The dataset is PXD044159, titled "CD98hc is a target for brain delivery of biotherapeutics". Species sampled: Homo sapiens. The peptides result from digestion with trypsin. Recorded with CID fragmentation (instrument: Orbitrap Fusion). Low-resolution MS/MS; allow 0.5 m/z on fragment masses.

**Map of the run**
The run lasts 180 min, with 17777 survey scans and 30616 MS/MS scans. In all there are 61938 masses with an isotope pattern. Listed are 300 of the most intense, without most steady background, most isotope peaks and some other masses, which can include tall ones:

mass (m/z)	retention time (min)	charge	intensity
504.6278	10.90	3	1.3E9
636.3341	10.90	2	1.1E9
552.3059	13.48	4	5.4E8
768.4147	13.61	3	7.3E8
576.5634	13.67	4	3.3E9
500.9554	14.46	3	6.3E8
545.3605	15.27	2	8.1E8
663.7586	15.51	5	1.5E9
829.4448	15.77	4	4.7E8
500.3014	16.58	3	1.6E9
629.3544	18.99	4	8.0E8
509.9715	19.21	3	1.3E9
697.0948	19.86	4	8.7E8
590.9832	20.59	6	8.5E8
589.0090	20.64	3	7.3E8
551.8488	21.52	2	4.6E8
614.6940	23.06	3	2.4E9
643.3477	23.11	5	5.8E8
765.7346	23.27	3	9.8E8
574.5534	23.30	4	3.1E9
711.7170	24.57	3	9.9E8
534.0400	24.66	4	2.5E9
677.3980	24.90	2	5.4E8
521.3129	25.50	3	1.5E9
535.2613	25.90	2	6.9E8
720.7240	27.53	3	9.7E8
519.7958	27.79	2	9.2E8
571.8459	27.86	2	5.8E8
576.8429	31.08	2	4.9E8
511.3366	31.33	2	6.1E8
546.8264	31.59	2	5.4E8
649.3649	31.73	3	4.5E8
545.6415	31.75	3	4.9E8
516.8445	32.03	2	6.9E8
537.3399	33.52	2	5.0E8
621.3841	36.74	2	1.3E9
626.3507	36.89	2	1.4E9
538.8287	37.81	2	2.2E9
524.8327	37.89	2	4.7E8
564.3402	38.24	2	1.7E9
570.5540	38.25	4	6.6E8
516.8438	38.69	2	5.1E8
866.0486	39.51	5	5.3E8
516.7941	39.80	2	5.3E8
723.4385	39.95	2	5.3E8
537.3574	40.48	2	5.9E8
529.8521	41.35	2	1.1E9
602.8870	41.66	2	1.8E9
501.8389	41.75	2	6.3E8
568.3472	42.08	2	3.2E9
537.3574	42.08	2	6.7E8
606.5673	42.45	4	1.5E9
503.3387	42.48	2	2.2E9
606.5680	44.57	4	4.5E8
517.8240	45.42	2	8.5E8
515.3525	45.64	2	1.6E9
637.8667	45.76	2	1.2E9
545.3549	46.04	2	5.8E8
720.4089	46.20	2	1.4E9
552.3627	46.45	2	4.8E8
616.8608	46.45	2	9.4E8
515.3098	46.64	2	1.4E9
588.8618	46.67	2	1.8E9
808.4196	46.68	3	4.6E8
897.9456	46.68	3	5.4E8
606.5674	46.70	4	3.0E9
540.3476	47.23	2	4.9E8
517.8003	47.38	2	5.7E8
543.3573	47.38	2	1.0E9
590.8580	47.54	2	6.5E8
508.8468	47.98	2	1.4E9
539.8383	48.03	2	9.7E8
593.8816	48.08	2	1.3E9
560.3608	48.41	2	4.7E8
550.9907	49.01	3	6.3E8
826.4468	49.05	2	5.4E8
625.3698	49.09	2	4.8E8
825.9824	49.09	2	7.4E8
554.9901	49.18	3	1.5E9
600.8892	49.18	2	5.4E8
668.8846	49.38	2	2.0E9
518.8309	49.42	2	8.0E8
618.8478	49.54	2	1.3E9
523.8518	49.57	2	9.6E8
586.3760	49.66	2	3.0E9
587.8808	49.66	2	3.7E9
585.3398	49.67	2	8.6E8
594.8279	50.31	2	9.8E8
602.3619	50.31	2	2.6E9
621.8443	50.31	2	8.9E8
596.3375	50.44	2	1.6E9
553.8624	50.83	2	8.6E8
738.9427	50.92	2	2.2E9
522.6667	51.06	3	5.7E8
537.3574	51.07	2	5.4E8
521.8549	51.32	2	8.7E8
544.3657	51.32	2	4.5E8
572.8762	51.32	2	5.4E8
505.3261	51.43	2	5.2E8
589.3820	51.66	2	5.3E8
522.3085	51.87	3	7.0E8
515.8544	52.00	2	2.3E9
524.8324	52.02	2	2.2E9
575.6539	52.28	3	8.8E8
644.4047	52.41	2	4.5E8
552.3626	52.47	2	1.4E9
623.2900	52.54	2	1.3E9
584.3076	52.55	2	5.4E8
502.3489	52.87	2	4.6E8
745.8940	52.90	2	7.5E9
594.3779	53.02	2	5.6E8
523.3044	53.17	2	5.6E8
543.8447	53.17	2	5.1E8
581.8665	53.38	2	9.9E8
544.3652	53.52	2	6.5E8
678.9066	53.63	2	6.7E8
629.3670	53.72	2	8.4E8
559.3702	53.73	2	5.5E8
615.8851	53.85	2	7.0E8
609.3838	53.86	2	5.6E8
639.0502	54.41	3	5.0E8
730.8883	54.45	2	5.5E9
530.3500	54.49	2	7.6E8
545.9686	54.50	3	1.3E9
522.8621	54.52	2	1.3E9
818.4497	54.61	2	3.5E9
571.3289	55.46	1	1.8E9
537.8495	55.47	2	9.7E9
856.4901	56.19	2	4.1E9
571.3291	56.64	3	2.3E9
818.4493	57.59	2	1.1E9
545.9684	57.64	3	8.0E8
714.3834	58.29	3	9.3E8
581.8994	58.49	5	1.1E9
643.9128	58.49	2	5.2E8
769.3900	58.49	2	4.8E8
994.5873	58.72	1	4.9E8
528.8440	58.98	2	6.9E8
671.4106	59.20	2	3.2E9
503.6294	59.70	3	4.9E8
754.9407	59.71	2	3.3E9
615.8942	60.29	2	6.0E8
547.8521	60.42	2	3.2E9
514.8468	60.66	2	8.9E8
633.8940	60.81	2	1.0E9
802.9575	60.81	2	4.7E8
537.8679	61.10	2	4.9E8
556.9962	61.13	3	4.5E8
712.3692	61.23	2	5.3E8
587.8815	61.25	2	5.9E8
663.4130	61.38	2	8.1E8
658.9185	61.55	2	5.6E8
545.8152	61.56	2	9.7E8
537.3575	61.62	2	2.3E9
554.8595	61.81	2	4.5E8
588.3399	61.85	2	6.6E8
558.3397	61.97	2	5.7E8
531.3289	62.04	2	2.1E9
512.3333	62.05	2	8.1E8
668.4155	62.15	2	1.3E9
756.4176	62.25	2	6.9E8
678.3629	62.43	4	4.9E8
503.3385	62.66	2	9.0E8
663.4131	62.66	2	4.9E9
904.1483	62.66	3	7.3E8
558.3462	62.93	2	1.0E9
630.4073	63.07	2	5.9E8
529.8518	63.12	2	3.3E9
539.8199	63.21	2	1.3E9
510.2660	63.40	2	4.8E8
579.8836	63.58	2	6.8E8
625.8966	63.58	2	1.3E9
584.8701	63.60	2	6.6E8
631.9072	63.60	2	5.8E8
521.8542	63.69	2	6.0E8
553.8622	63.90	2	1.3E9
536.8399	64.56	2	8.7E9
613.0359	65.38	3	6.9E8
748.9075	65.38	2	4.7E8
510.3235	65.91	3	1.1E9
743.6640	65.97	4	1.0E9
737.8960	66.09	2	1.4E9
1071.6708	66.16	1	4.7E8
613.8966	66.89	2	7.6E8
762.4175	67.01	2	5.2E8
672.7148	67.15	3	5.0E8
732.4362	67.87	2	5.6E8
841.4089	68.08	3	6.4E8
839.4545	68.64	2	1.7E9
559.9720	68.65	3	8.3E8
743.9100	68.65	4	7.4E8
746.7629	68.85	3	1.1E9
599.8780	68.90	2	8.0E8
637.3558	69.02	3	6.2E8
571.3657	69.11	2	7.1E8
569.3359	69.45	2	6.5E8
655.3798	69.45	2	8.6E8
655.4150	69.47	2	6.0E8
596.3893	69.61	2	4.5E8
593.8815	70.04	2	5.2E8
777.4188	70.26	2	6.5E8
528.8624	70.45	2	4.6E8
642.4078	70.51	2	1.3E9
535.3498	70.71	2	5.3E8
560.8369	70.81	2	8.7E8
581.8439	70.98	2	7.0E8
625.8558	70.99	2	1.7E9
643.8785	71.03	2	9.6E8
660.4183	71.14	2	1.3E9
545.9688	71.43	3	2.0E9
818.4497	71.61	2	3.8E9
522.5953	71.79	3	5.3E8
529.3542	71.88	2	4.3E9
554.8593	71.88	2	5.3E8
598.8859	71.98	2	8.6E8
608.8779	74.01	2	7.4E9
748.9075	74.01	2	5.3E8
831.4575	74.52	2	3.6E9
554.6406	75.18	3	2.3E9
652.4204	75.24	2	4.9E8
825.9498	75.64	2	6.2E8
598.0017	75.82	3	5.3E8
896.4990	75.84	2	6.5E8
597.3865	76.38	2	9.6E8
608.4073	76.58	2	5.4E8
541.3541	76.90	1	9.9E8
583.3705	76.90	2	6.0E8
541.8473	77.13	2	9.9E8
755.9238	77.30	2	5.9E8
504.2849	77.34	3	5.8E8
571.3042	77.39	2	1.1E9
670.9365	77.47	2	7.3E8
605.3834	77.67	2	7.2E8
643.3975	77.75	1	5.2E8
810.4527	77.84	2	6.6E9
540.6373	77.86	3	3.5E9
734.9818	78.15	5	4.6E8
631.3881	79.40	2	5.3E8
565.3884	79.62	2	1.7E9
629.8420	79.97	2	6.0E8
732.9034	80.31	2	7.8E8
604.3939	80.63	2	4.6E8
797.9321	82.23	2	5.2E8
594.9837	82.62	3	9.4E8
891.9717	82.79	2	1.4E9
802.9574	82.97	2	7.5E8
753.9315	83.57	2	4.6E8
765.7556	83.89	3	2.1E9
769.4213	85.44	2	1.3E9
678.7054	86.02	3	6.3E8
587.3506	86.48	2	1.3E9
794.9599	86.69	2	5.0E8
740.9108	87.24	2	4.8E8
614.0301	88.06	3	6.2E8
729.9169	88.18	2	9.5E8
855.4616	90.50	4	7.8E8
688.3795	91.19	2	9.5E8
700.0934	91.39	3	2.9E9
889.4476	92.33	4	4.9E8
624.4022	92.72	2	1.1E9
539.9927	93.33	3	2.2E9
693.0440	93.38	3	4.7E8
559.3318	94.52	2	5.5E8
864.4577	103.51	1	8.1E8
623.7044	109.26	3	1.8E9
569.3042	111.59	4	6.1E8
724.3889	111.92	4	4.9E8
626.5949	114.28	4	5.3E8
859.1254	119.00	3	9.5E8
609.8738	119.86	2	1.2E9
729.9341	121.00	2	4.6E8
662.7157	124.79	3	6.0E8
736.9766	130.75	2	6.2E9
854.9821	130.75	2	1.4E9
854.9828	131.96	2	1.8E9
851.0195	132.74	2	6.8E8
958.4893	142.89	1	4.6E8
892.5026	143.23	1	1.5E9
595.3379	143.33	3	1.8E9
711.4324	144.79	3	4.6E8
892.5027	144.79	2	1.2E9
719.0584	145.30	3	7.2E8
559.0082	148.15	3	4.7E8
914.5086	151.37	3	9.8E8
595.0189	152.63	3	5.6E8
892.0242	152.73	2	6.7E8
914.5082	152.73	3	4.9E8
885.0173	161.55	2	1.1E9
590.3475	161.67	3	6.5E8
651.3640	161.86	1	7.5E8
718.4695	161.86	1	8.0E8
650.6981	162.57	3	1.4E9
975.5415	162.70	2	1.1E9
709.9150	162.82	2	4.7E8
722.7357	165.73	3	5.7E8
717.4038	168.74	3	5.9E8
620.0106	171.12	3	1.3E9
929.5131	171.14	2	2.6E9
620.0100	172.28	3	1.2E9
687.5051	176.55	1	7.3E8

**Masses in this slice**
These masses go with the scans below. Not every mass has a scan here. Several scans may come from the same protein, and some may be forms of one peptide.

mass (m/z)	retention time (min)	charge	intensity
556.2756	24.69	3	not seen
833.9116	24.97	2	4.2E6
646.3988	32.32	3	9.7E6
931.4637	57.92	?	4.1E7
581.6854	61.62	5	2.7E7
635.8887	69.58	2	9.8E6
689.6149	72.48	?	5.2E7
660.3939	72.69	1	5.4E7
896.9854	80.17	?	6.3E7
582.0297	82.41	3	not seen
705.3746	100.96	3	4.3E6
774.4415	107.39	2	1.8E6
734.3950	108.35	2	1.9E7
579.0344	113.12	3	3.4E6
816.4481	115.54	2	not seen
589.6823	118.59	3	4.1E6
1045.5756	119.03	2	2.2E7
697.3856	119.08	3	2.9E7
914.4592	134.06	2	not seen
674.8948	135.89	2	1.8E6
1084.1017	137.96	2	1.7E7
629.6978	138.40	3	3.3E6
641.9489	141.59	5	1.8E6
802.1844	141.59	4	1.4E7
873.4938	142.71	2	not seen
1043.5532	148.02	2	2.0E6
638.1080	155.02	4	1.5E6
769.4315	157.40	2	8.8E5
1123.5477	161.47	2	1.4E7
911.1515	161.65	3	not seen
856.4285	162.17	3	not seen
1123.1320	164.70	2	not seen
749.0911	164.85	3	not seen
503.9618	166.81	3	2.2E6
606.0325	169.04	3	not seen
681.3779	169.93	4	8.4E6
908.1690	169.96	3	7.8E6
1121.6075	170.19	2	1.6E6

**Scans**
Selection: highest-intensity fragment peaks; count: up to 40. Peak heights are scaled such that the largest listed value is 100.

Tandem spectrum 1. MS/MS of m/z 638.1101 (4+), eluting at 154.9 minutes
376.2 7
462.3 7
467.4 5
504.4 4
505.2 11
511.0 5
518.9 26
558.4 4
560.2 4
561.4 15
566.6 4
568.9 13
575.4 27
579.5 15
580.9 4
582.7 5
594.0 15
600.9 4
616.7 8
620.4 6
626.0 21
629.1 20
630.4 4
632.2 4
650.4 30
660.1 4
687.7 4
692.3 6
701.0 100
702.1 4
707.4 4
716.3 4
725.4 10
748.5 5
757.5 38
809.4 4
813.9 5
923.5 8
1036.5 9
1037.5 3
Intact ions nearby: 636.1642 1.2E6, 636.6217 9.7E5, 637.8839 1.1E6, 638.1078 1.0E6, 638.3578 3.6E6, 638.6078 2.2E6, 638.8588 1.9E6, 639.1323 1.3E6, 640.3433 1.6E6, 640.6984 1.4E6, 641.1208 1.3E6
Annotated peaks: 376.2 y1 +K(tmt), 568.9 y7++, 650.4 y8++ +Y, 701.0 y9++ +T, 757.5 y10++ +I, 505.2 y10+++, 809.4 b8, 923.5 b9 +N, 462.3 b9++, 1036.5 b10 +L, 518.9 b10++, 575.4 b11++ +I, 626.0 b12++ +T, 707.4 b13++ +Y, 725.4 b19+++, 1037.5 b10 M+1
Top hit: FGHLGLAINLITYDDRFNLK(tmt) (prob. 99%)

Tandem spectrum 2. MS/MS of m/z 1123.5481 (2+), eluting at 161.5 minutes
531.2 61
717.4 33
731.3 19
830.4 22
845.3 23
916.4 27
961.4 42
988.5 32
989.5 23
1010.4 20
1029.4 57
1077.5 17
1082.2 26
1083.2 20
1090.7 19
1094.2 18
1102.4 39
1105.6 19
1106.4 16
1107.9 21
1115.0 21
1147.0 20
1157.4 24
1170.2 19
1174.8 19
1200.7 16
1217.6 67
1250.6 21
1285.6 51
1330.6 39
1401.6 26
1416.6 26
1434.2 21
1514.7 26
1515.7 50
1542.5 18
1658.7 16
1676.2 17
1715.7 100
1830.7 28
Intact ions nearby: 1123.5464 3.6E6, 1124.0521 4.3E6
Annotated peaks: 830.4 y8, 961.4 y9 +M, 1217.6 y11 +QQ, 1330.6 y12 +I, 1401.6 y13 +A, 1515.7 y14 +N, 1715.7 y16 +AE, 1830.7 y17 +D, 531.2 b2 +(tmt)-WD, 731.3 b4 +AE, 845.3 b5 +N, 916.4 b6 +A, 1029.4 b7 +I, 1157.4 b8 +Q, 1285.6 b9 +Q, 1416.6 b10 +M, 1658.7 b13 +GGQ
Top hit: (tmt)-WDAENAIQQMGGQWLGGR (prob. 99%)

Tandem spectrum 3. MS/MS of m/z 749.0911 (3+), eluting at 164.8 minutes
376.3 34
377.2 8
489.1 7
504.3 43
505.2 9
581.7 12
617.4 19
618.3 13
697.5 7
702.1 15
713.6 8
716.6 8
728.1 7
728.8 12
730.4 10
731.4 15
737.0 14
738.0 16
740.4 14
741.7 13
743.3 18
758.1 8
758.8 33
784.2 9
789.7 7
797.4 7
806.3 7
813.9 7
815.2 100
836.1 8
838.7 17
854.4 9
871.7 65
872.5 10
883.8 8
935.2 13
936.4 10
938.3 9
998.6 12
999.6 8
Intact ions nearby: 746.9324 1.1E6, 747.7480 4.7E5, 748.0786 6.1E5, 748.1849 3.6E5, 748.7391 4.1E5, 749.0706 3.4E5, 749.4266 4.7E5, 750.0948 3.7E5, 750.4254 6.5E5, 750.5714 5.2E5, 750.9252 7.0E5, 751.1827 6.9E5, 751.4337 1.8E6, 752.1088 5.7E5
Annotated peaks: 376.3 y1 +K(tmt), 504.3 y2 +Q, 617.4 y3 +L, 730.4 y4 +L, 838.7 y14++, 998.6 b8, 702.1 b12++, 758.8 b13++ +L, 815.2 b14++ +L, 871.7 b15++ +L, 743.3 prec-H2O+++, 377.2 y1 M+1, 505.2 y2 M+1, 999.6 b8 M+1
Top hit: (tmt)-DPQGNGTVAGFELLLQK(tmt) (prob. 90%)

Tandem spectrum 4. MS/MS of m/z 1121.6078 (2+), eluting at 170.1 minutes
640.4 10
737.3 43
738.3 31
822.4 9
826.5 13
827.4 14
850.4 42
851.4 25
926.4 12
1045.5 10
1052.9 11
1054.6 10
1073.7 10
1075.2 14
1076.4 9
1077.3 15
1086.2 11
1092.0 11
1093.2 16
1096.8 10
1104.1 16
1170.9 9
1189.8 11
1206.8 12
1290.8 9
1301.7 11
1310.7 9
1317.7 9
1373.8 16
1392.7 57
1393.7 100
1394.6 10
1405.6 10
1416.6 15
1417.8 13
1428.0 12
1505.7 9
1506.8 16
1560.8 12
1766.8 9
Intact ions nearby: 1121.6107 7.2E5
Annotated peaks: 640.4 y3 +YTK(tmt), 826.5 y4 +W, 1392.7 y9, 1505.7 y10 +I, 737.3 b5, 850.4 b6 +I, 1317.7 b10, 1416.6 b11 +V, 822.4 a6, 851.4 b6 M+1, 1417.8 b11 M+1
Top hit: (tmt)-GSFSEIPELQVWYTK(tmt) (prob. 99%)

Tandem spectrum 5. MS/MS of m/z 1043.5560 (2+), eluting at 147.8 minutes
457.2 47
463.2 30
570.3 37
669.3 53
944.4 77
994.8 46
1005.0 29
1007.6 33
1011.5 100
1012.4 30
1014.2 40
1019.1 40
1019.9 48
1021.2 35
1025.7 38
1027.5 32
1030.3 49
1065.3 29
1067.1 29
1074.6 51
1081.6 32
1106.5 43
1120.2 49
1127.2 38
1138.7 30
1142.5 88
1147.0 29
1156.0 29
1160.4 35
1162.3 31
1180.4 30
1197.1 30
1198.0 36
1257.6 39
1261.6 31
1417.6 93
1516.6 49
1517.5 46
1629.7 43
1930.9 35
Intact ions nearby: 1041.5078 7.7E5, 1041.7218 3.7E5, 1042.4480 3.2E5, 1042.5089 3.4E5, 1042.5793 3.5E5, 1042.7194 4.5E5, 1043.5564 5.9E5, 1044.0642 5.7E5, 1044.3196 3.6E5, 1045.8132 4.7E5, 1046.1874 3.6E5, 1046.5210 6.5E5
Annotated peaks: 463.2 y2 +SK(tmt), 1011.5 y7, 1142.5 y8 +M, 1257.6 y9 +D, 1417.6 y10 +C(cam), 1516.6 y11 +V, 1629.7 y12 +L, 457.2 b3 +(tmt)-GAV, 570.3 b4 +L, 669.3 b5 +V, 944.4 b7 +C(cam)D, 1012.4 y7 M+1, 1517.5 y11 M+1
Top hit: (tmt)-GAVLVC(cam)DMSSNFLSK(tmt) (prob. 99%)

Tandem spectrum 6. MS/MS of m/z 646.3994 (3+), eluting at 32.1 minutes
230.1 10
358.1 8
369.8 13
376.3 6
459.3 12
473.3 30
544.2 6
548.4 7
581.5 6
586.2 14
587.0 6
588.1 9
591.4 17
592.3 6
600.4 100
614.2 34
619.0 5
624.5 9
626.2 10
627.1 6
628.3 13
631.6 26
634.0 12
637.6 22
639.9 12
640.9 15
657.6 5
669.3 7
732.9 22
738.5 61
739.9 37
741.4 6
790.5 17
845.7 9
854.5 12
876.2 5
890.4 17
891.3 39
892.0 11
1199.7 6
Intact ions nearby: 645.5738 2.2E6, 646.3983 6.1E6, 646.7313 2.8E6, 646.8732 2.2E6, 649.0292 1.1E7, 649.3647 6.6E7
Annotated peaks: 376.3 y1 +K(tmt), 473.3 y2 +P, 544.2 y3 +A, 738.5 y5 +PP, 369.8 y5++, 548.4 y6++ +K(tmt), 739.9 y10++, 790.5 y11++ +T, 358.1 b1 +(tmt)-Q, 459.3 b2 +T, 230.1 b2++, 1199.7 b7, 600.4 b7++, 732.9 b10++ +PPA, 624.5 y4-NH3, 591.4 b7-H2O++, 639.9 b8-H2O++
Top hit: (tmt)-QTPQASK(tmt)PPAPK(tmt) (prob. 99%)

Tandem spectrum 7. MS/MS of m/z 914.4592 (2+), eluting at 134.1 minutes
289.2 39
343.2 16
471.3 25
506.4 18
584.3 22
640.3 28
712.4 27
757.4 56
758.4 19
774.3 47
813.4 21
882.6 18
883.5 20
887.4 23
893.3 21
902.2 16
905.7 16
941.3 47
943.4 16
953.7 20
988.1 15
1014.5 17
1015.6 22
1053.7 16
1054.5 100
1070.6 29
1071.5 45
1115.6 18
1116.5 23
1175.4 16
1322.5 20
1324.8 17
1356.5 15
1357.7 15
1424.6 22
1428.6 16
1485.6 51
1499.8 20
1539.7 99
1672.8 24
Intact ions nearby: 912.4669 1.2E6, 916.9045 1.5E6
Annotated peaks: 289.2 y3 +GGR, 774.3 y7, 887.4 y8 +I, 1015.6 y9 +Q, 1175.4 y10 +C(cam), 1322.5 y11 +F, 1485.6 y12 +Y, 343.2 b1 +(tmt)-I, 506.4 b2 +Y, 813.4 b4 +FC(cam), 941.3 b5 +Q, 1054.5 b6 +I, 1424.6 b9 +PC(cam)L, 1539.7 b10 +N(deam), 905.7 prec-H2O++
Top hit: (tmt)-IYFC(cam)QIPC(cam)LN(deam)GGR (prob. 99%)

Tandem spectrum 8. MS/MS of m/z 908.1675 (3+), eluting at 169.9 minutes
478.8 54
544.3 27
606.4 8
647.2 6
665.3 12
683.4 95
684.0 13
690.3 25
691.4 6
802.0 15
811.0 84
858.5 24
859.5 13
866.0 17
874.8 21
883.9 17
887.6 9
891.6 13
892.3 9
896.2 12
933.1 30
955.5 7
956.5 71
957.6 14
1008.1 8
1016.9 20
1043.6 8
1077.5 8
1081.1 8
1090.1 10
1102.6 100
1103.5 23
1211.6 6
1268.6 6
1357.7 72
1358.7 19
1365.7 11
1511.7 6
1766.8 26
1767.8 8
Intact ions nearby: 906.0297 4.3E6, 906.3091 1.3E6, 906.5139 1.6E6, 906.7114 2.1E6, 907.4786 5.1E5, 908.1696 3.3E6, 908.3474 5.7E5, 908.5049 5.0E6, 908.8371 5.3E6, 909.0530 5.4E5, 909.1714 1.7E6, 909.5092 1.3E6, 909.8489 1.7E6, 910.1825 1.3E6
Annotated peaks: 544.3 y3 +PAK(tmt), 859.5 y6 +PAF, 956.5 y7 +P, 1043.6 y8 +S, 1211.6 y10 +PA, 606.4 y10++, 1268.6 y11 +G, 1365.7 y12 +P, 683.4 y12++, 811.0 y15++ +PGT, 933.1 y17++ +PF, 690.3 b6, 858.5 b8 +PA, 955.5 b9 +P, 1102.6 b10 +F, 1357.7 b13 +PGT, 1511.7 b15 +PG, 1766.8 b18 +PAS, 883.9 b18++, 1090.1 b22++, 802.0 y15-H2O++, 1081.1 b22-H2O++, 1016.9 y19++ or b21++, 957.6 y7 M+1, 1103.5 b10 M+1, 1358.7 b13 M+1
Top hit: (ac)-AQVLHVPAPFPGTPGPASPPAFPAK(tmt) (prob. 99%)

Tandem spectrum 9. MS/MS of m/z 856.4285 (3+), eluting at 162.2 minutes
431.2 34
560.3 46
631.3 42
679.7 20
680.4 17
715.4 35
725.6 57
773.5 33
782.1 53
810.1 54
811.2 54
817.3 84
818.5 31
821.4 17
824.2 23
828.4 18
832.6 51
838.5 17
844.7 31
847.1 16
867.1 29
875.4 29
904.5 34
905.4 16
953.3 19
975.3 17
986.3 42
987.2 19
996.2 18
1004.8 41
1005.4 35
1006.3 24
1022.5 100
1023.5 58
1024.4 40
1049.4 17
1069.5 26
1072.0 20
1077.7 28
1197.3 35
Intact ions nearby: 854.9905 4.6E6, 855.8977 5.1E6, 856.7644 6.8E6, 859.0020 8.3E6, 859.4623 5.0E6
Annotated peaks: 431.2 y3 +QQR, 560.3 y4 +E, 631.3 y5 +A, 817.3 y7 +GE, 1005.4 y9 +TS, 773.5 y14++, 847.1 y15++ +F, 715.4 b5, 875.4 b6 +C(cam), 1022.5 b7 +F, 725.6 b11++, 782.1 b12++ +L, 832.6 b13++ +T, 1004.8 b17++, 1069.5 b18++ +E, 1197.3 b20++ +QQ, 867.1 b14-H2O++, 904.5 b15++ or y8, 818.5 y7 M+1, 1006.3 y9 M+1, 1023.5 b7 M+1
Top hit: (tmt)-SVLSVC(cam)FPGC(cam)LLTSGEAEQQR (prob. 90%)

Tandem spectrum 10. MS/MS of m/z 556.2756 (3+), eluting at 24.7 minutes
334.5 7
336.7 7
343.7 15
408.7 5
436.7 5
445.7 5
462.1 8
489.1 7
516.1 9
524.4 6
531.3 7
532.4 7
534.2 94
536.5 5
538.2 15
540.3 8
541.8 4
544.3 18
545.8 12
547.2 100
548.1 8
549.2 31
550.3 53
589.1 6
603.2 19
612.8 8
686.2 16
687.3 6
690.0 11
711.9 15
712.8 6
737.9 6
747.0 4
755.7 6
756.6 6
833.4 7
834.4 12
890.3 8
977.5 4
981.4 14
Annotated peaks: 462.1 y3 +WTR, 549.2 y4 +S, 686.2 y5 +H, 343.7 y5++, 833.4 y6 +F, 890.3 y7 +G, 445.7 y7++, 489.1 y8++ +S, 516.1 b4, 834.4 b8, 981.4 b9 +F, 747.0 b13++, 603.2 b5 or b11++, 550.3 prec-H2O+++
Top hit: (tmt)-SAAGSSSGFHSWTR (prob. 99%)

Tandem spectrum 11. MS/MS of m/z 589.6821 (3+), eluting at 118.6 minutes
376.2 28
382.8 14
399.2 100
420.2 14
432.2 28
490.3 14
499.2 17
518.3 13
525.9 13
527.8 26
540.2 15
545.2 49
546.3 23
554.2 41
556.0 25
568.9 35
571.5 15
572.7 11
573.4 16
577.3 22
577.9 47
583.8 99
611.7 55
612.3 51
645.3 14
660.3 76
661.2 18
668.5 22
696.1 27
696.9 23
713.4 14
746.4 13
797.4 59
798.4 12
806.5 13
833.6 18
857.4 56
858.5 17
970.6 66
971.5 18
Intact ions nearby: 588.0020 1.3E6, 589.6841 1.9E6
Annotated peaks: 432.2 y4, 545.2 y5 +L, 660.3 y6 +D, 399.2 y7++ +H, 527.8 y10++ +SGI, 499.2 b3 +(tmt)-VLG, 612.3 b4 +I, 713.4 b5 +T, 857.4 b7 +SG, 970.6 b8 +I, 554.2 b9++ +H, 611.7 b10++ +D, 668.5 b11++ +L, 420.2 b7-H2O++, 797.4 y7 or b14++, 583.8 prec-H2O+++, 546.3 y5 M+1, 661.2 y6 M+1, 858.5 b7 M+1, 971.5 b8 M+1
Top hit: (tmt)-VLGITSGIHDLGSLR (prob. 99%)

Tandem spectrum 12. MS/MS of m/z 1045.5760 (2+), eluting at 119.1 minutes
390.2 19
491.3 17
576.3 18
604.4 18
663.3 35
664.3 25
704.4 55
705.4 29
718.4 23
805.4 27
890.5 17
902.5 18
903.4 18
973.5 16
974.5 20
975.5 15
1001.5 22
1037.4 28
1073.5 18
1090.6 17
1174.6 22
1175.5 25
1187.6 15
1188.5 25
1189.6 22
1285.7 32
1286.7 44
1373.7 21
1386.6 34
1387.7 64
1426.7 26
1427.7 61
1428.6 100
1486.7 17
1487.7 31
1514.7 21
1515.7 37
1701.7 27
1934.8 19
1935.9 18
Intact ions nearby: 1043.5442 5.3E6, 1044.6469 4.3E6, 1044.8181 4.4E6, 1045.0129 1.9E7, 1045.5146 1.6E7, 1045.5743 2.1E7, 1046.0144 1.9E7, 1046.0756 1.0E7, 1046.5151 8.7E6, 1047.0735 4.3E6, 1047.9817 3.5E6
Annotated peaks: 704.4 y4, 890.5 y6 +AD, 1188.5 y9 +VAQ, 1285.7 y10 +P, 1486.7 y12 +NS, 491.3 b2 +(tmt)-NF, 604.4 b3 +I, 718.4 b4 +N, 805.4 b5 +S, 902.5 b6 +P, 1001.5 b7 +V, 1386.6 b11, 576.3 a3, 973.5 a7, 1037.4 prec-NH3++, 705.4 y4 M+1, 1189.6 y9 M+1
Top hit: (tmt)-NFINSPVAQADWAAK(tmt) (prob. 99%)

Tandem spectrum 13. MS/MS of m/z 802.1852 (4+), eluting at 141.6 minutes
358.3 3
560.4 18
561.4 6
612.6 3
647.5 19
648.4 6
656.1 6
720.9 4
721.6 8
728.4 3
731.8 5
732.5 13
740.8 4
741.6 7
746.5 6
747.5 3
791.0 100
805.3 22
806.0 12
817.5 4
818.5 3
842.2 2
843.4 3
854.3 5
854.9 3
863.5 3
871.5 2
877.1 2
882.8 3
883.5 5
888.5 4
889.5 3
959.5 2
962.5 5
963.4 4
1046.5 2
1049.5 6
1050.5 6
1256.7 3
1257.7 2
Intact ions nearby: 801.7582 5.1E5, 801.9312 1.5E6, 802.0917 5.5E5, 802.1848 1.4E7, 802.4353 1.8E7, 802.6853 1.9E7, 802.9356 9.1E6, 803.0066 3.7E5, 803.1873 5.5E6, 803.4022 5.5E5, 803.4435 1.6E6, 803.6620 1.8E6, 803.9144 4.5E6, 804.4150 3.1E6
Annotated peaks: 560.4 y3 +PSK(tmt), 647.5 y4 +S, 746.5 y5 +V, 817.5 y6 +A, 888.5 y7 +A, 959.5 y8 +A, 1046.5 y9 +S, 1256.7 y11 +PL, 805.3 y15++, 843.4 b5, 883.5 b15++, 561.4 y3 M+1, 648.4 y4 M+1, 747.5 y5 M+1, 818.5 y6 M+1, 889.5 y7 M+1, 1257.7 y11 M+1
Top hit: (tmt)-QPSWDPSPVSSTVPAPSPLSAAAVSPSK(tmt) (prob. 99%)

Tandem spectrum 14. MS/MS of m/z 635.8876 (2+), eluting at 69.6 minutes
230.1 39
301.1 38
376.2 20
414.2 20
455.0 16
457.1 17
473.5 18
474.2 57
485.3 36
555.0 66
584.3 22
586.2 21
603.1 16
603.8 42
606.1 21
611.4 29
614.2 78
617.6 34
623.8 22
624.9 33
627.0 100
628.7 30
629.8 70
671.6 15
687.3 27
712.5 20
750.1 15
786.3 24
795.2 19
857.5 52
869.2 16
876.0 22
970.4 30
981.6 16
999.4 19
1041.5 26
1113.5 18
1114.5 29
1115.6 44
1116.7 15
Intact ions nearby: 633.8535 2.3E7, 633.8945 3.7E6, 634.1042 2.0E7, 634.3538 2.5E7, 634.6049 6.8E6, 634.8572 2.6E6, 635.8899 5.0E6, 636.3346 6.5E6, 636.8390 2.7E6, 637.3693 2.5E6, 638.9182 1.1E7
Annotated peaks: 687.3 y7, 786.3 y8 +V, 857.5 y9 +A, 970.4 y10 +L, 301.1 b1 +(tmt)-A, 414.2 b2 +L, 485.3 b3 +A, 584.3 b4 +V, 999.4 b9, 981.6 b9-H2O, 627.0 prec-H2O++
Top hit: (tmt)-ALAVSGGTLPR (prob. 99%)

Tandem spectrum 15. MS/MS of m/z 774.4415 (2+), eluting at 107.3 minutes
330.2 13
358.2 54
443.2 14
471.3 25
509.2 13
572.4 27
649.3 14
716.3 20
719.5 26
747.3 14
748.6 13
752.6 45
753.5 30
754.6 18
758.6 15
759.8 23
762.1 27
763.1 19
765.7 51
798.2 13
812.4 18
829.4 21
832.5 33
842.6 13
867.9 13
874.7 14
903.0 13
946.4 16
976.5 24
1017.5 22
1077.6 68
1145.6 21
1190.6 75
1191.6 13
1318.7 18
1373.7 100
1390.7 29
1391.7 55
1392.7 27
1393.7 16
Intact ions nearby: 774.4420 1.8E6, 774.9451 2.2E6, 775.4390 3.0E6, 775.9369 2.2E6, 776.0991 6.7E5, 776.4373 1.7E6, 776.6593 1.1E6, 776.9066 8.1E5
Annotated peaks: 716.3 y6, 829.4 y7 +L, 976.5 y8 +F, 1077.6 y9 +T, 1190.6 y10 +I, 358.2 b1 +(tmt)-Q, 471.3 b2 +I, 572.4 b3 +T, 719.5 b4 +F, 832.5 b5 +L, 946.4 b6 +N, 1017.5 b7 +A, 1145.6 b8 +Q, 1373.7 b10 +ID, 812.4 y7-NH3, 330.2 a1, 443.2 a2, 765.7 prec-H2O++, 1191.6 y10 M+1
Top hit: (tmt)-QITFLNAQIDR (prob. 99%)

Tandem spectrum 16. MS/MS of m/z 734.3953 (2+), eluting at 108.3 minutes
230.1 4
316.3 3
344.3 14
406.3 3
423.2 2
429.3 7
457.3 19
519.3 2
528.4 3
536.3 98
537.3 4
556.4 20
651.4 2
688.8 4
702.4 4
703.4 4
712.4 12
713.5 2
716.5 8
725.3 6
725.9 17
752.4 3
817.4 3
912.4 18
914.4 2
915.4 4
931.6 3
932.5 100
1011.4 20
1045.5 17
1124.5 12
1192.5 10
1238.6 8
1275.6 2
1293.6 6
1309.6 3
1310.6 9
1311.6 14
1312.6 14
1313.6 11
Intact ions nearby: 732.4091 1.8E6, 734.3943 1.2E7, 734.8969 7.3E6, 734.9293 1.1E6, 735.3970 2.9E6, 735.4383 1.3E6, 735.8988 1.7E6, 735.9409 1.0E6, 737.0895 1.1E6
Annotated peaks: 423.2 y3 +FTR, 536.3 y4 +L, 651.4 y5 +D, 752.4 y6 +T, 912.4 y7 +C(cam), 1011.4 y8 +V, 1124.5 y9 +L, 344.3 b1 +(tmt)-N, 457.3 b2 +L, 556.4 b3 +V, 716.5 b4 +C(cam), 817.4 b5 +T, 932.5 b6 +D, 1045.5 b7 +L, 1192.5 b8 +F, 1293.6 b9 +T, 406.3 y3-NH3, 519.3 y4-NH3, 914.4 b6-H2O, 915.4 b6-NH3, 1275.6 b9-H2O, 316.3 a1, 429.3 a2, 528.4 a3, 537.3 y4 M+1
Top hit: (tmt)-NLVC(cam)TDLFTR (prob. 99%)

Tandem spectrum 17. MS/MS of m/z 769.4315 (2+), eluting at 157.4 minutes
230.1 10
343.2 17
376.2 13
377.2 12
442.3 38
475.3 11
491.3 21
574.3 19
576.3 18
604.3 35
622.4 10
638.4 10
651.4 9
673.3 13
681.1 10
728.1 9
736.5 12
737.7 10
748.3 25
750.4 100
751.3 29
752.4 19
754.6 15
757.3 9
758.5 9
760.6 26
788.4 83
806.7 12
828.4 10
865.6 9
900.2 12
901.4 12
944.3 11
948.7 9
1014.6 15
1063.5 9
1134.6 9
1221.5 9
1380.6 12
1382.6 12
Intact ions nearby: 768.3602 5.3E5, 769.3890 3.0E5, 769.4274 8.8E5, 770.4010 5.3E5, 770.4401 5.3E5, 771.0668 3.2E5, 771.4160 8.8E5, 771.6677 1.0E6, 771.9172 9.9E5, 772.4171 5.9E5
Annotated peaks: 750.4 y5, 1063.5 y8 +VVD, 1134.6 y9 +A, 1221.5 y10 +S, 475.3 b3 +(tmt)-SSA, 574.3 b4 +V, 673.3 b5 +V, 788.4 b6 +D, 1014.6 b8 +LL, 343.2 y2-H2O, 376.2 a2, 760.6 prec-H2O++, 751.3 y5 M+1
Top hit: (tmt)-SSAVVDLLYWR (prob. 99%)

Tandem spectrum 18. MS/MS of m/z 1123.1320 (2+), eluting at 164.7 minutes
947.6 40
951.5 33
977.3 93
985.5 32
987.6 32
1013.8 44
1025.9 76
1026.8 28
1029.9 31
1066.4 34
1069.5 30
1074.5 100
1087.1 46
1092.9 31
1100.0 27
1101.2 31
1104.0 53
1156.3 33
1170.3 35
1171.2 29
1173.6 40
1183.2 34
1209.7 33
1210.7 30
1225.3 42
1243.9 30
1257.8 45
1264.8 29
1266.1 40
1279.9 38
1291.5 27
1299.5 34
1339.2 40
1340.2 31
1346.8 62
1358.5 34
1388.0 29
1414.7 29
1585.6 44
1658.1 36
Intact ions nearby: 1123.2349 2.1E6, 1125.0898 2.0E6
Annotated peaks: 1346.8 y10, 1069.5 b9
Top hit: (tmt)-DPQGNGTVAGFELLLQK(tmt) (prob. 60%)

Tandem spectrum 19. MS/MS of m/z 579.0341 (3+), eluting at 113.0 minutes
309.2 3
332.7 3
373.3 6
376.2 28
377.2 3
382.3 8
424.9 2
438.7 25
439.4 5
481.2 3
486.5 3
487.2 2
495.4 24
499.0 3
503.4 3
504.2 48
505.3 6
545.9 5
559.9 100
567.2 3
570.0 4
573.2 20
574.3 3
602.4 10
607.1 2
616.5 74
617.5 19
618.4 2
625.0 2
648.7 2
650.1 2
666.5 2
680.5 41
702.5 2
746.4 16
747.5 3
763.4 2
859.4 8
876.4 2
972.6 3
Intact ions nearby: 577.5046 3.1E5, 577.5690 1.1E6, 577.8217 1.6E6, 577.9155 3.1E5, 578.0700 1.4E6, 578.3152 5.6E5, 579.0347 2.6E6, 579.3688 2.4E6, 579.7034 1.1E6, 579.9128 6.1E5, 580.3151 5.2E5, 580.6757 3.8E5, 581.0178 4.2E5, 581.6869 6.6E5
Annotated peaks: 376.2 y1 +K(tmt), 504.2 y2 +Q, 309.2 y3++ +I, 746.4 y4 +E, 859.4 y5 +L, 972.6 y6 +L, 332.7 b4++, 763.4 b5 +V, 382.3 b5++, 876.4 b6 +L, 438.7 b6++, 495.4 b7++ +L, 559.9 b8++ +E, 616.5 b9++ +I, 680.5 b10++ +Q, 573.2 prec-H2O+++, 377.2 y1 M+1, 505.3 y2 M+1, 747.5 y4 M+1
Top hit: (tmt)-LPHSVLLEIQK(tmt) (prob. 99%)

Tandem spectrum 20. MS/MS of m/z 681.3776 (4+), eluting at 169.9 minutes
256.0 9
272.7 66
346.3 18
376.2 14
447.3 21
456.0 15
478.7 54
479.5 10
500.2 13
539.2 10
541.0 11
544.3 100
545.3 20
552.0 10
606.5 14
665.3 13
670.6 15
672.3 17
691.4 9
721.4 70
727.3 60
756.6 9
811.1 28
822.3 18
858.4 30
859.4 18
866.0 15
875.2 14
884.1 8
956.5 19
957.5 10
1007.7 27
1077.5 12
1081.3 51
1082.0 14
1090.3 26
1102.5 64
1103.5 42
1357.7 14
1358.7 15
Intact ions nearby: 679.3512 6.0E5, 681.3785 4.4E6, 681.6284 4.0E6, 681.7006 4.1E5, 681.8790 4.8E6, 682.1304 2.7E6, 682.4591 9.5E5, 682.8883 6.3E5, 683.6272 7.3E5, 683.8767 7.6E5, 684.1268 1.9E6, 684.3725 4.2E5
Same neutral mass as scan 8, at another charge and at about the same time. Shared peaks include that scan's b10, b13, b18++, b22++, y3, y7, y10++ and y15++.
Annotated peaks: 376.2 y1 +K(tmt), 447.3 y2 +A, 544.3 y3 +P, 272.7 y3++, 691.4 y4 +F, 956.5 y7 +PPA, 606.5 y10++ +PAS, 811.1 y15++, 858.4 b8, 1102.5 b10 +PF, 552.0 b10++, 1357.7 b13 +PGT, 756.6 b15++ +PG, 884.1 b18++ +PAS, 1090.3 b22++, 672.3 b6-H2O, 1007.7 b21-H2O++, 1081.3 b22-H2O++, 478.7 y7++ or b9++, 545.3 y3 M+1, 957.5 y7 M+1, 1103.5 b10 M+1, 1358.7 b13 M+1
Top hit: (ac)-AQVLHVPAPFPGTPGPASPPAFPAK(tmt) (prob. 90%)

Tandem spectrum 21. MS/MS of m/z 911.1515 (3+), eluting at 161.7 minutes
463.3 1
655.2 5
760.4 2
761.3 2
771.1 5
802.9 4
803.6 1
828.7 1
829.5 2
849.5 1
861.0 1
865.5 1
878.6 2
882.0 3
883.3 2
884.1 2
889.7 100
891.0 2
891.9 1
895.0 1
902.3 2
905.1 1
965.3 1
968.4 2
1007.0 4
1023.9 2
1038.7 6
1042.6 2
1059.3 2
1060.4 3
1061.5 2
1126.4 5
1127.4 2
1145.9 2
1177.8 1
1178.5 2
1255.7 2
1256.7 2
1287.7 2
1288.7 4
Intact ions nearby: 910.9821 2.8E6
Annotated peaks: 968.4 y6, 1287.7 y8 +YR, 802.9 y11++ +M(ox)IG, 1038.7 y15++, 655.2 b3 +(tmt)-FYD, 1126.4 b7, 882.0 b12++, 1127.4 b7 M+1
Top hit: (tmt)-FYDNIEDM(ox)IGYRPWPLVK(tmt) via the M+1 peak (prob. 75%)

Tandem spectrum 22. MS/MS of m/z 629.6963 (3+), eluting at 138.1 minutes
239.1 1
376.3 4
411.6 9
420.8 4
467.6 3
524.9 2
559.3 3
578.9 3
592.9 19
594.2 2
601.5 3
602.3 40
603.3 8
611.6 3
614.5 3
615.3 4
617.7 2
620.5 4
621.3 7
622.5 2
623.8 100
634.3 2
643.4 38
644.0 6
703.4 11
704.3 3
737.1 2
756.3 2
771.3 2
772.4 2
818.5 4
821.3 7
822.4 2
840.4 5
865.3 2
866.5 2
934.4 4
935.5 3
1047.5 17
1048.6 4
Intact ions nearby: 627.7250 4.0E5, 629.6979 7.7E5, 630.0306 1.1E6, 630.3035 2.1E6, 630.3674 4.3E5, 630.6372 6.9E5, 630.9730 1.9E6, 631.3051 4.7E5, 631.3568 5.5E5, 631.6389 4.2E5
Annotated peaks: 376.3 y1 +K(tmt), 602.3 y3 +PE, 703.4 y4 +T, 840.4 y5 +H, 420.8 y5++, 821.3 b5, 934.4 b6 +L, 1047.5 b7 +L, 592.9 b8++ +H, 643.4 b9++ +T, 756.3 b11++ +PE, 411.6 b5++ or y5-H2O++, 623.8 prec-H2O+++, 603.3 y3 M+1, 704.3 y4 M+1
Top hit: (tmt)-AFPFELLHTPEK(tmt) (prob. 99%)

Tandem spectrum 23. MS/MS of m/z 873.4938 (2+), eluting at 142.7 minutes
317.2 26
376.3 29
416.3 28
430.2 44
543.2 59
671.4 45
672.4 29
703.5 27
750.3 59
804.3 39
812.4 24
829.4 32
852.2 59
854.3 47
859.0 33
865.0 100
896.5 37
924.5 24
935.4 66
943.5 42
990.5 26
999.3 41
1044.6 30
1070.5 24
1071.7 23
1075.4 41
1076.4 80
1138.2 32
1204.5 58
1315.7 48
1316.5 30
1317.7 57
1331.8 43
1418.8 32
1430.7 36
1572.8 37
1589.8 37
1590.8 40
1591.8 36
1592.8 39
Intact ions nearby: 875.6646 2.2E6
Annotated peaks: 804.3 y6, 1075.4 y9 +GTI, 317.2 b1 +(tmt)-S, 430.2 b2 +L, 543.2 b3 +L, 671.4 b4 +Q, 829.4 b6 +GT, 1070.5 b8 +IQ, 812.4 b6-NH3, 924.5 b7-H2O
Top hit: (tmt)-SLLQGTIQMIQER (prob. 99%)

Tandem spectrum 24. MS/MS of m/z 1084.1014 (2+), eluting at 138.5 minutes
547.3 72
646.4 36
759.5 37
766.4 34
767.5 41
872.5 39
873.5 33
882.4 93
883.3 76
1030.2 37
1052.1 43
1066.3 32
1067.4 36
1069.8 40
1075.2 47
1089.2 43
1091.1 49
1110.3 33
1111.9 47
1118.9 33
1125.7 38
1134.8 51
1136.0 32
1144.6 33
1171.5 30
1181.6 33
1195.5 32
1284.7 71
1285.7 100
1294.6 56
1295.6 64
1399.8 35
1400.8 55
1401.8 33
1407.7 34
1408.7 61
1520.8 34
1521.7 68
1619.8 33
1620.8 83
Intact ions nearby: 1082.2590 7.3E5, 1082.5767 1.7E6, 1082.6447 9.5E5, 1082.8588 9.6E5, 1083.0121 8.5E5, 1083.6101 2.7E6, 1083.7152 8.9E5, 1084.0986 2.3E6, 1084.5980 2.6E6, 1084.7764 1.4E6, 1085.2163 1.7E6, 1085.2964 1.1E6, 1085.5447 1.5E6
Annotated peaks: 547.3 y3 +GNK(tmt), 646.4 y4 +V, 759.5 y5 +L, 872.5 y6 +I, 1284.7 y10, 1399.8 y11 +D, 767.5 b4, 882.4 b5 +D, 1067.4 b7 +NA, 1195.5 b8 +Q, 1294.6 b9 +V, 1407.7 b10 +I, 1520.8 b11 +L, 1619.8 b12 +V
Top hit: (tmt)-TYSWDNAQVILVGNK(tmt) via the M+1 peak (prob. 90%)

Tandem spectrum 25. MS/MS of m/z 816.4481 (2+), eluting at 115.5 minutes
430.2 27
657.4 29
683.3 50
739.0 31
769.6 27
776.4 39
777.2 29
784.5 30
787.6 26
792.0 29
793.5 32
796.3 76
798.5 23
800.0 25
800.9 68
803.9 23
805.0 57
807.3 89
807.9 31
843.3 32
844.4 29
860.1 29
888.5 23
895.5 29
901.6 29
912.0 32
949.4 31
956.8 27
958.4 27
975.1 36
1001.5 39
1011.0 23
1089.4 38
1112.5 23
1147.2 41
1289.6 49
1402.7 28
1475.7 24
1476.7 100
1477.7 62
Annotated peaks: 683.3 y3 +C(cam)FK(tmt), 1089.4 y6 +NYE, 1289.6 y8 +SL, 430.2 b2 +(tmt)-LS, 657.4 b4 +LN, 949.4 b6 +YE, 958.4 y5-NH3, 807.3 prec-H2O++
Top hit: (tmt)-LSLNYEC(cam)FK(tmt) (prob. 98%)

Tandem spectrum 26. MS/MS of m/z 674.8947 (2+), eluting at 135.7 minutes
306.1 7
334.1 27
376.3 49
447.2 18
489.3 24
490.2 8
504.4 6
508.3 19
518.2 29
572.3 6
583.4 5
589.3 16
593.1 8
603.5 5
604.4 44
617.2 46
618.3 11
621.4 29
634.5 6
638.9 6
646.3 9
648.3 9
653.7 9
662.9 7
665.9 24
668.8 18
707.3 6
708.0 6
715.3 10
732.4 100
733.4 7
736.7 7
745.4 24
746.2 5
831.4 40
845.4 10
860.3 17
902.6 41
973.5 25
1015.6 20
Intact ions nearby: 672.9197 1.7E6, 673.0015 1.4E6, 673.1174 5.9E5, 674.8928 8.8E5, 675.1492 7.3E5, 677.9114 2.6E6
Annotated peaks: 376.3 y1 +K(tmt), 489.3 y2 +L, 604.4 y3 +D, 732.4 y4 +Q, 831.4 y5 +V, 902.6 y6 +A, 1015.6 y7 +L, 508.3 y7++, 334.1 b2 +FW, 447.2 b3 +L, 518.2 b4 +A, 617.2 b5 +V, 745.4 b6 +Q, 860.3 b7 +D, 973.5 b8 +L, 715.3 y4-NH3, 306.1 a2, 589.3 a5, 665.9 prec-H2O++, 618.3 b5 M+1, 733.4 y4 M+1, 746.2 b6 M+1
Top hit: FWLAVQDLK(tmt) (prob. 99%)

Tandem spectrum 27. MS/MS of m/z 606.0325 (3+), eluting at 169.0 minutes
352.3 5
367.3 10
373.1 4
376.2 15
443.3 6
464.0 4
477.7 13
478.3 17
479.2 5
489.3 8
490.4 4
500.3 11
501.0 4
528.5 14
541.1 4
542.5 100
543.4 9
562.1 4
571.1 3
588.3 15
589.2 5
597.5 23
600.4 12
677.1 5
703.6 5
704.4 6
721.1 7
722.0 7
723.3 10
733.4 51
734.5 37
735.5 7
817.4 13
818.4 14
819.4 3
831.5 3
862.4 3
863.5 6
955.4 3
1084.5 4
Annotated peaks: 376.2 y1 +K(tmt), 489.3 y2 +L, 733.4 y4 +PF, 367.3 y4++, 862.4 y5 +E, 500.3 y6++ +H, 704.4 b4, 817.4 b5 +L, 477.7 b6++ +H, 542.5 b7++ +E, 721.1 b10++ +PFL, 597.5 y8-H2O++, 588.3 b3-NH3, 600.4 prec-H2O+++, 589.2 b3-NH3 M+1
Top hit: (tmt)-LFDVLHEPFLK(tmt) (prob. 99%)

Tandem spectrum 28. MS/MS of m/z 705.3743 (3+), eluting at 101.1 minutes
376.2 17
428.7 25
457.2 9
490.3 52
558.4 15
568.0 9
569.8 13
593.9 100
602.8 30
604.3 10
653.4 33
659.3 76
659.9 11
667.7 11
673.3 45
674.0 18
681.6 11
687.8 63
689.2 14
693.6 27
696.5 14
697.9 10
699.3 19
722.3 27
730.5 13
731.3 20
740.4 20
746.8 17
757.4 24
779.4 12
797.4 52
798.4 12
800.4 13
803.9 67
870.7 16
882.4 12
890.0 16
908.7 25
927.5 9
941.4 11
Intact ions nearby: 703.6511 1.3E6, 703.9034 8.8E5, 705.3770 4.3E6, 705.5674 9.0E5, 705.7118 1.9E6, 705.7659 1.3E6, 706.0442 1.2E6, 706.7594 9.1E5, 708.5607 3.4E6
Annotated peaks: 376.2 y1 +K(tmt), 490.3 y2 +N, 653.4 y3 +Y, 740.4 y4 +S, 797.4 y5 +G, 602.8 b9++, 659.3 b10++ +L, 687.8 b11++ +G, 779.4 y5-H2O, 558.4 b8-H2O++, 593.9 b9-H2O++, 803.9 b13-H2O++, 731.3 b12++ or a5, 798.4 y5 M+1
Top hit: (tmt)-AIC(cam)QGC(cam)LTALGSYNK(tmt) (prob. 90%)

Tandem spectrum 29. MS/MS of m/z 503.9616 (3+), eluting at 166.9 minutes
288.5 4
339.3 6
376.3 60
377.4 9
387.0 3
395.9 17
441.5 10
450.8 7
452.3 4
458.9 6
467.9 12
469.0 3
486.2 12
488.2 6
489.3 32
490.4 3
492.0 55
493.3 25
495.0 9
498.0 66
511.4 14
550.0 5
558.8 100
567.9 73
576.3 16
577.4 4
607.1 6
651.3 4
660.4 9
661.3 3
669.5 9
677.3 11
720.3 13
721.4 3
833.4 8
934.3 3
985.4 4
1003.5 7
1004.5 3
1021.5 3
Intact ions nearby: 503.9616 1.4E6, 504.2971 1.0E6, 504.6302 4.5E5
Annotated peaks: 376.3 y1 +K(tmt), 489.3 y2 +L, 1021.5 b6, 511.4 b6++, 498.0 prec-H2O+++
Top hit: (tmt)-FLDWTELK(tmt) (prob. 80%); (tmt)-YQGEVQSLK(tmt) (prob. 15%)

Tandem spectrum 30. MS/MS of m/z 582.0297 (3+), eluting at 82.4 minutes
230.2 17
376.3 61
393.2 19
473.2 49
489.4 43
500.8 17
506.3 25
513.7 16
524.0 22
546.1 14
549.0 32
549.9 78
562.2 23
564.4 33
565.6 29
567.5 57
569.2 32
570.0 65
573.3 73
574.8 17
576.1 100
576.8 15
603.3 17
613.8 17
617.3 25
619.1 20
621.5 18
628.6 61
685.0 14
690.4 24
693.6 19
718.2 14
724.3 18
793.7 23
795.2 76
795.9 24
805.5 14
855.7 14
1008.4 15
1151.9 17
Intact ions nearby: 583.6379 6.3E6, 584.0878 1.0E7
Annotated peaks: nothing assigned
Top hit: none found

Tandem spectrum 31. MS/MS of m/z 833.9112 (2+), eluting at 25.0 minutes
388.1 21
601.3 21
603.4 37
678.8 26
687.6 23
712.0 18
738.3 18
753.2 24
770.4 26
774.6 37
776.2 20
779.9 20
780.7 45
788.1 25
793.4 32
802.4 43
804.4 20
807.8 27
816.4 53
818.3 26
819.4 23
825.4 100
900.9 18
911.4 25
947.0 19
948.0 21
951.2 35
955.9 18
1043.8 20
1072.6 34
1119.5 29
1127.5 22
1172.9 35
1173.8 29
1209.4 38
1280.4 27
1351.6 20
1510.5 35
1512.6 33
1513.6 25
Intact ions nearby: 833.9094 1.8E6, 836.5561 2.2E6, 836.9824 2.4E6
Annotated peaks: 388.1 b2 +(tmt)-SA, 603.4 b5 +AGS, 816.4 b8-H2O or y6-NH3
Top hit: (tmt)-SAAGSSSGFHSWTR (prob. 60%)

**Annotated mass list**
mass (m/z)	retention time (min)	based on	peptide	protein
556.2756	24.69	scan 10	(tmt)-SAAGSSSGFHSWTR	NEFH
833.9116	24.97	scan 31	(tmt)-SAAGSSSGFHSWTR (uncertain)	NEFH, if the peptide is right
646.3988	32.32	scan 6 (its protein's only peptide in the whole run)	(tmt)-QTPQASK(tmt)PPAPK(tmt)	OXR1 (rests on one peptide)
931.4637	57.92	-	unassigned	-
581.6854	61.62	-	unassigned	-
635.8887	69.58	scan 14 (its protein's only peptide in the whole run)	(tmt)-ALAVSGGTLPR	TAMALIN (rests on one peptide)
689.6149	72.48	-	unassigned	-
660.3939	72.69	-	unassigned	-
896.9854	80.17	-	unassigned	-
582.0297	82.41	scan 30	unassigned	-
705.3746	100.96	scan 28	(tmt)-AIC(cam)QGC(cam)LTALGSYNK(tmt)	SLC6A12
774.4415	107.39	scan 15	(tmt)-QITFLNAQIDR	RGS6
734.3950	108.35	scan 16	(tmt)-NLVC(cam)TDLFTR	DDX6
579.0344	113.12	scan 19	(tmt)-LPHSVLLEIQK(tmt)	PSAT1
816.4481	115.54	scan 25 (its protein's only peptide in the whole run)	(tmt)-LSLNYEC(cam)FK(tmt)	LTN1 (rests on one peptide)
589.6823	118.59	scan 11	(tmt)-VLGITSGIHDLGSLR	SLC6A12
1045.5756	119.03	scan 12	(tmt)-NFINSPVAQADWAAK(tmt)	MYH11
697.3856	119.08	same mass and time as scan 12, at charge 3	(tmt)-NFINSPVAQADWAAK(tmt)	MYH11
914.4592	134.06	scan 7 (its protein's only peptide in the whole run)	(tmt)-IYFC(cam)QIPC(cam)LN(deam)GGR	LTBP2 (rests on one peptide)
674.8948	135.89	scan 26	FWLAVQDLK(tmt)	RGS6
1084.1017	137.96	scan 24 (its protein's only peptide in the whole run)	(tmt)-TYSWDNAQVILVGNK(tmt) via the M+1 peak	RAB3C (or a close relative) (rests on one peptide)
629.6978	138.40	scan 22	(tmt)-AFPFELLHTPEK(tmt)	EPHX1
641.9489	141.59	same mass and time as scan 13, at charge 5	(tmt)-QPSWDPSPVSSTVPAPSPLSAAAVSPSK(tmt)	RTN4
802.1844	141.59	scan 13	(tmt)-QPSWDPSPVSSTVPAPSPLSAAAVSPSK(tmt)	RTN4
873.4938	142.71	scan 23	(tmt)-SLLQGTIQMIQER	CEMIP2
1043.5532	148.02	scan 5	(tmt)-GAVLVC(cam)DMSSNFLSK(tmt)	PSAT1
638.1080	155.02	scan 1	FGHLGLAINLITYDDRFNLK(tmt)	DDX6
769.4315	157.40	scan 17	(tmt)-SSAVVDLLYWR	a variant or close relative of RTN4
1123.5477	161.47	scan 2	(tmt)-WDAENAIQQMGGQWLGGR	TIA1
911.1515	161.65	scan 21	(tmt)-FYDNIEDM(ox)IGYRPWPLVK(tmt) via the M+1 peak (uncertain)	SLC6A12, if the peptide is right
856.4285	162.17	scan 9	(tmt)-SVLSVC(cam)FPGC(cam)LLTSGEAEQQR	GNA13
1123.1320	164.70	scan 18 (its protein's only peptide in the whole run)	(tmt)-DPQGNGTVAGFELLLQK(tmt) (uncertain)	GAS7, if the peptide is right (rests on one peptide)
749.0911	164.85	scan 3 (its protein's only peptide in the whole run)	(tmt)-DPQGNGTVAGFELLLQK(tmt)	GAS7 (rests on one peptide)
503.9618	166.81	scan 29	(tmt)-FLDWTELK(tmt) (uncertain)	SVIL, if the peptide is right
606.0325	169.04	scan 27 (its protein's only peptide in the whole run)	(tmt)-LFDVLHEPFLK(tmt)	ERCC1 (rests on one peptide)
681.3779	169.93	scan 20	(ac)-AQVLHVPAPFPGTPGPASPPAFPAK(tmt)	KANK2
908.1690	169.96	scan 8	(ac)-AQVLHVPAPFPGTPGPASPPAFPAK(tmt)	KANK2
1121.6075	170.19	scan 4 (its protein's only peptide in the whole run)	(tmt)-GSFSEIPELQVWYTK(tmt)	GALC (rests on one peptide)

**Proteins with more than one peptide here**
- Scans 1 and 16: 2 peptides of Probable ATP-dependent RNA helicase DDX6 (DDX6, P26196). These scans cover residues 387-396 and 428-447 of its 483 residues.
- Scans 5 and 19: 2 peptides of Phosphoserine aminotransferase (PSAT1, Q9Y617). These scans cover residues 17-27 and 170-184 of its 370 residues.
- Scans 11 and 28: 2 peptides of Sodium- and chloride-dependent betaine transporter (SLC6A12, P48065). These scans cover residues 196-210 and 296-310 of its 614 residues. Scan 21 may belong here too.
- Scans 13 and 17: 2 peptides of Reticulon-4 (RTN4, Q9NQC3) or of its close relatives.
- Scans 15 and 26: 2 peptides of Regulator of G-protein signaling 6 (RGS6, P49758). These scans cover residues 264-274 and 365-373 of its 472 residues.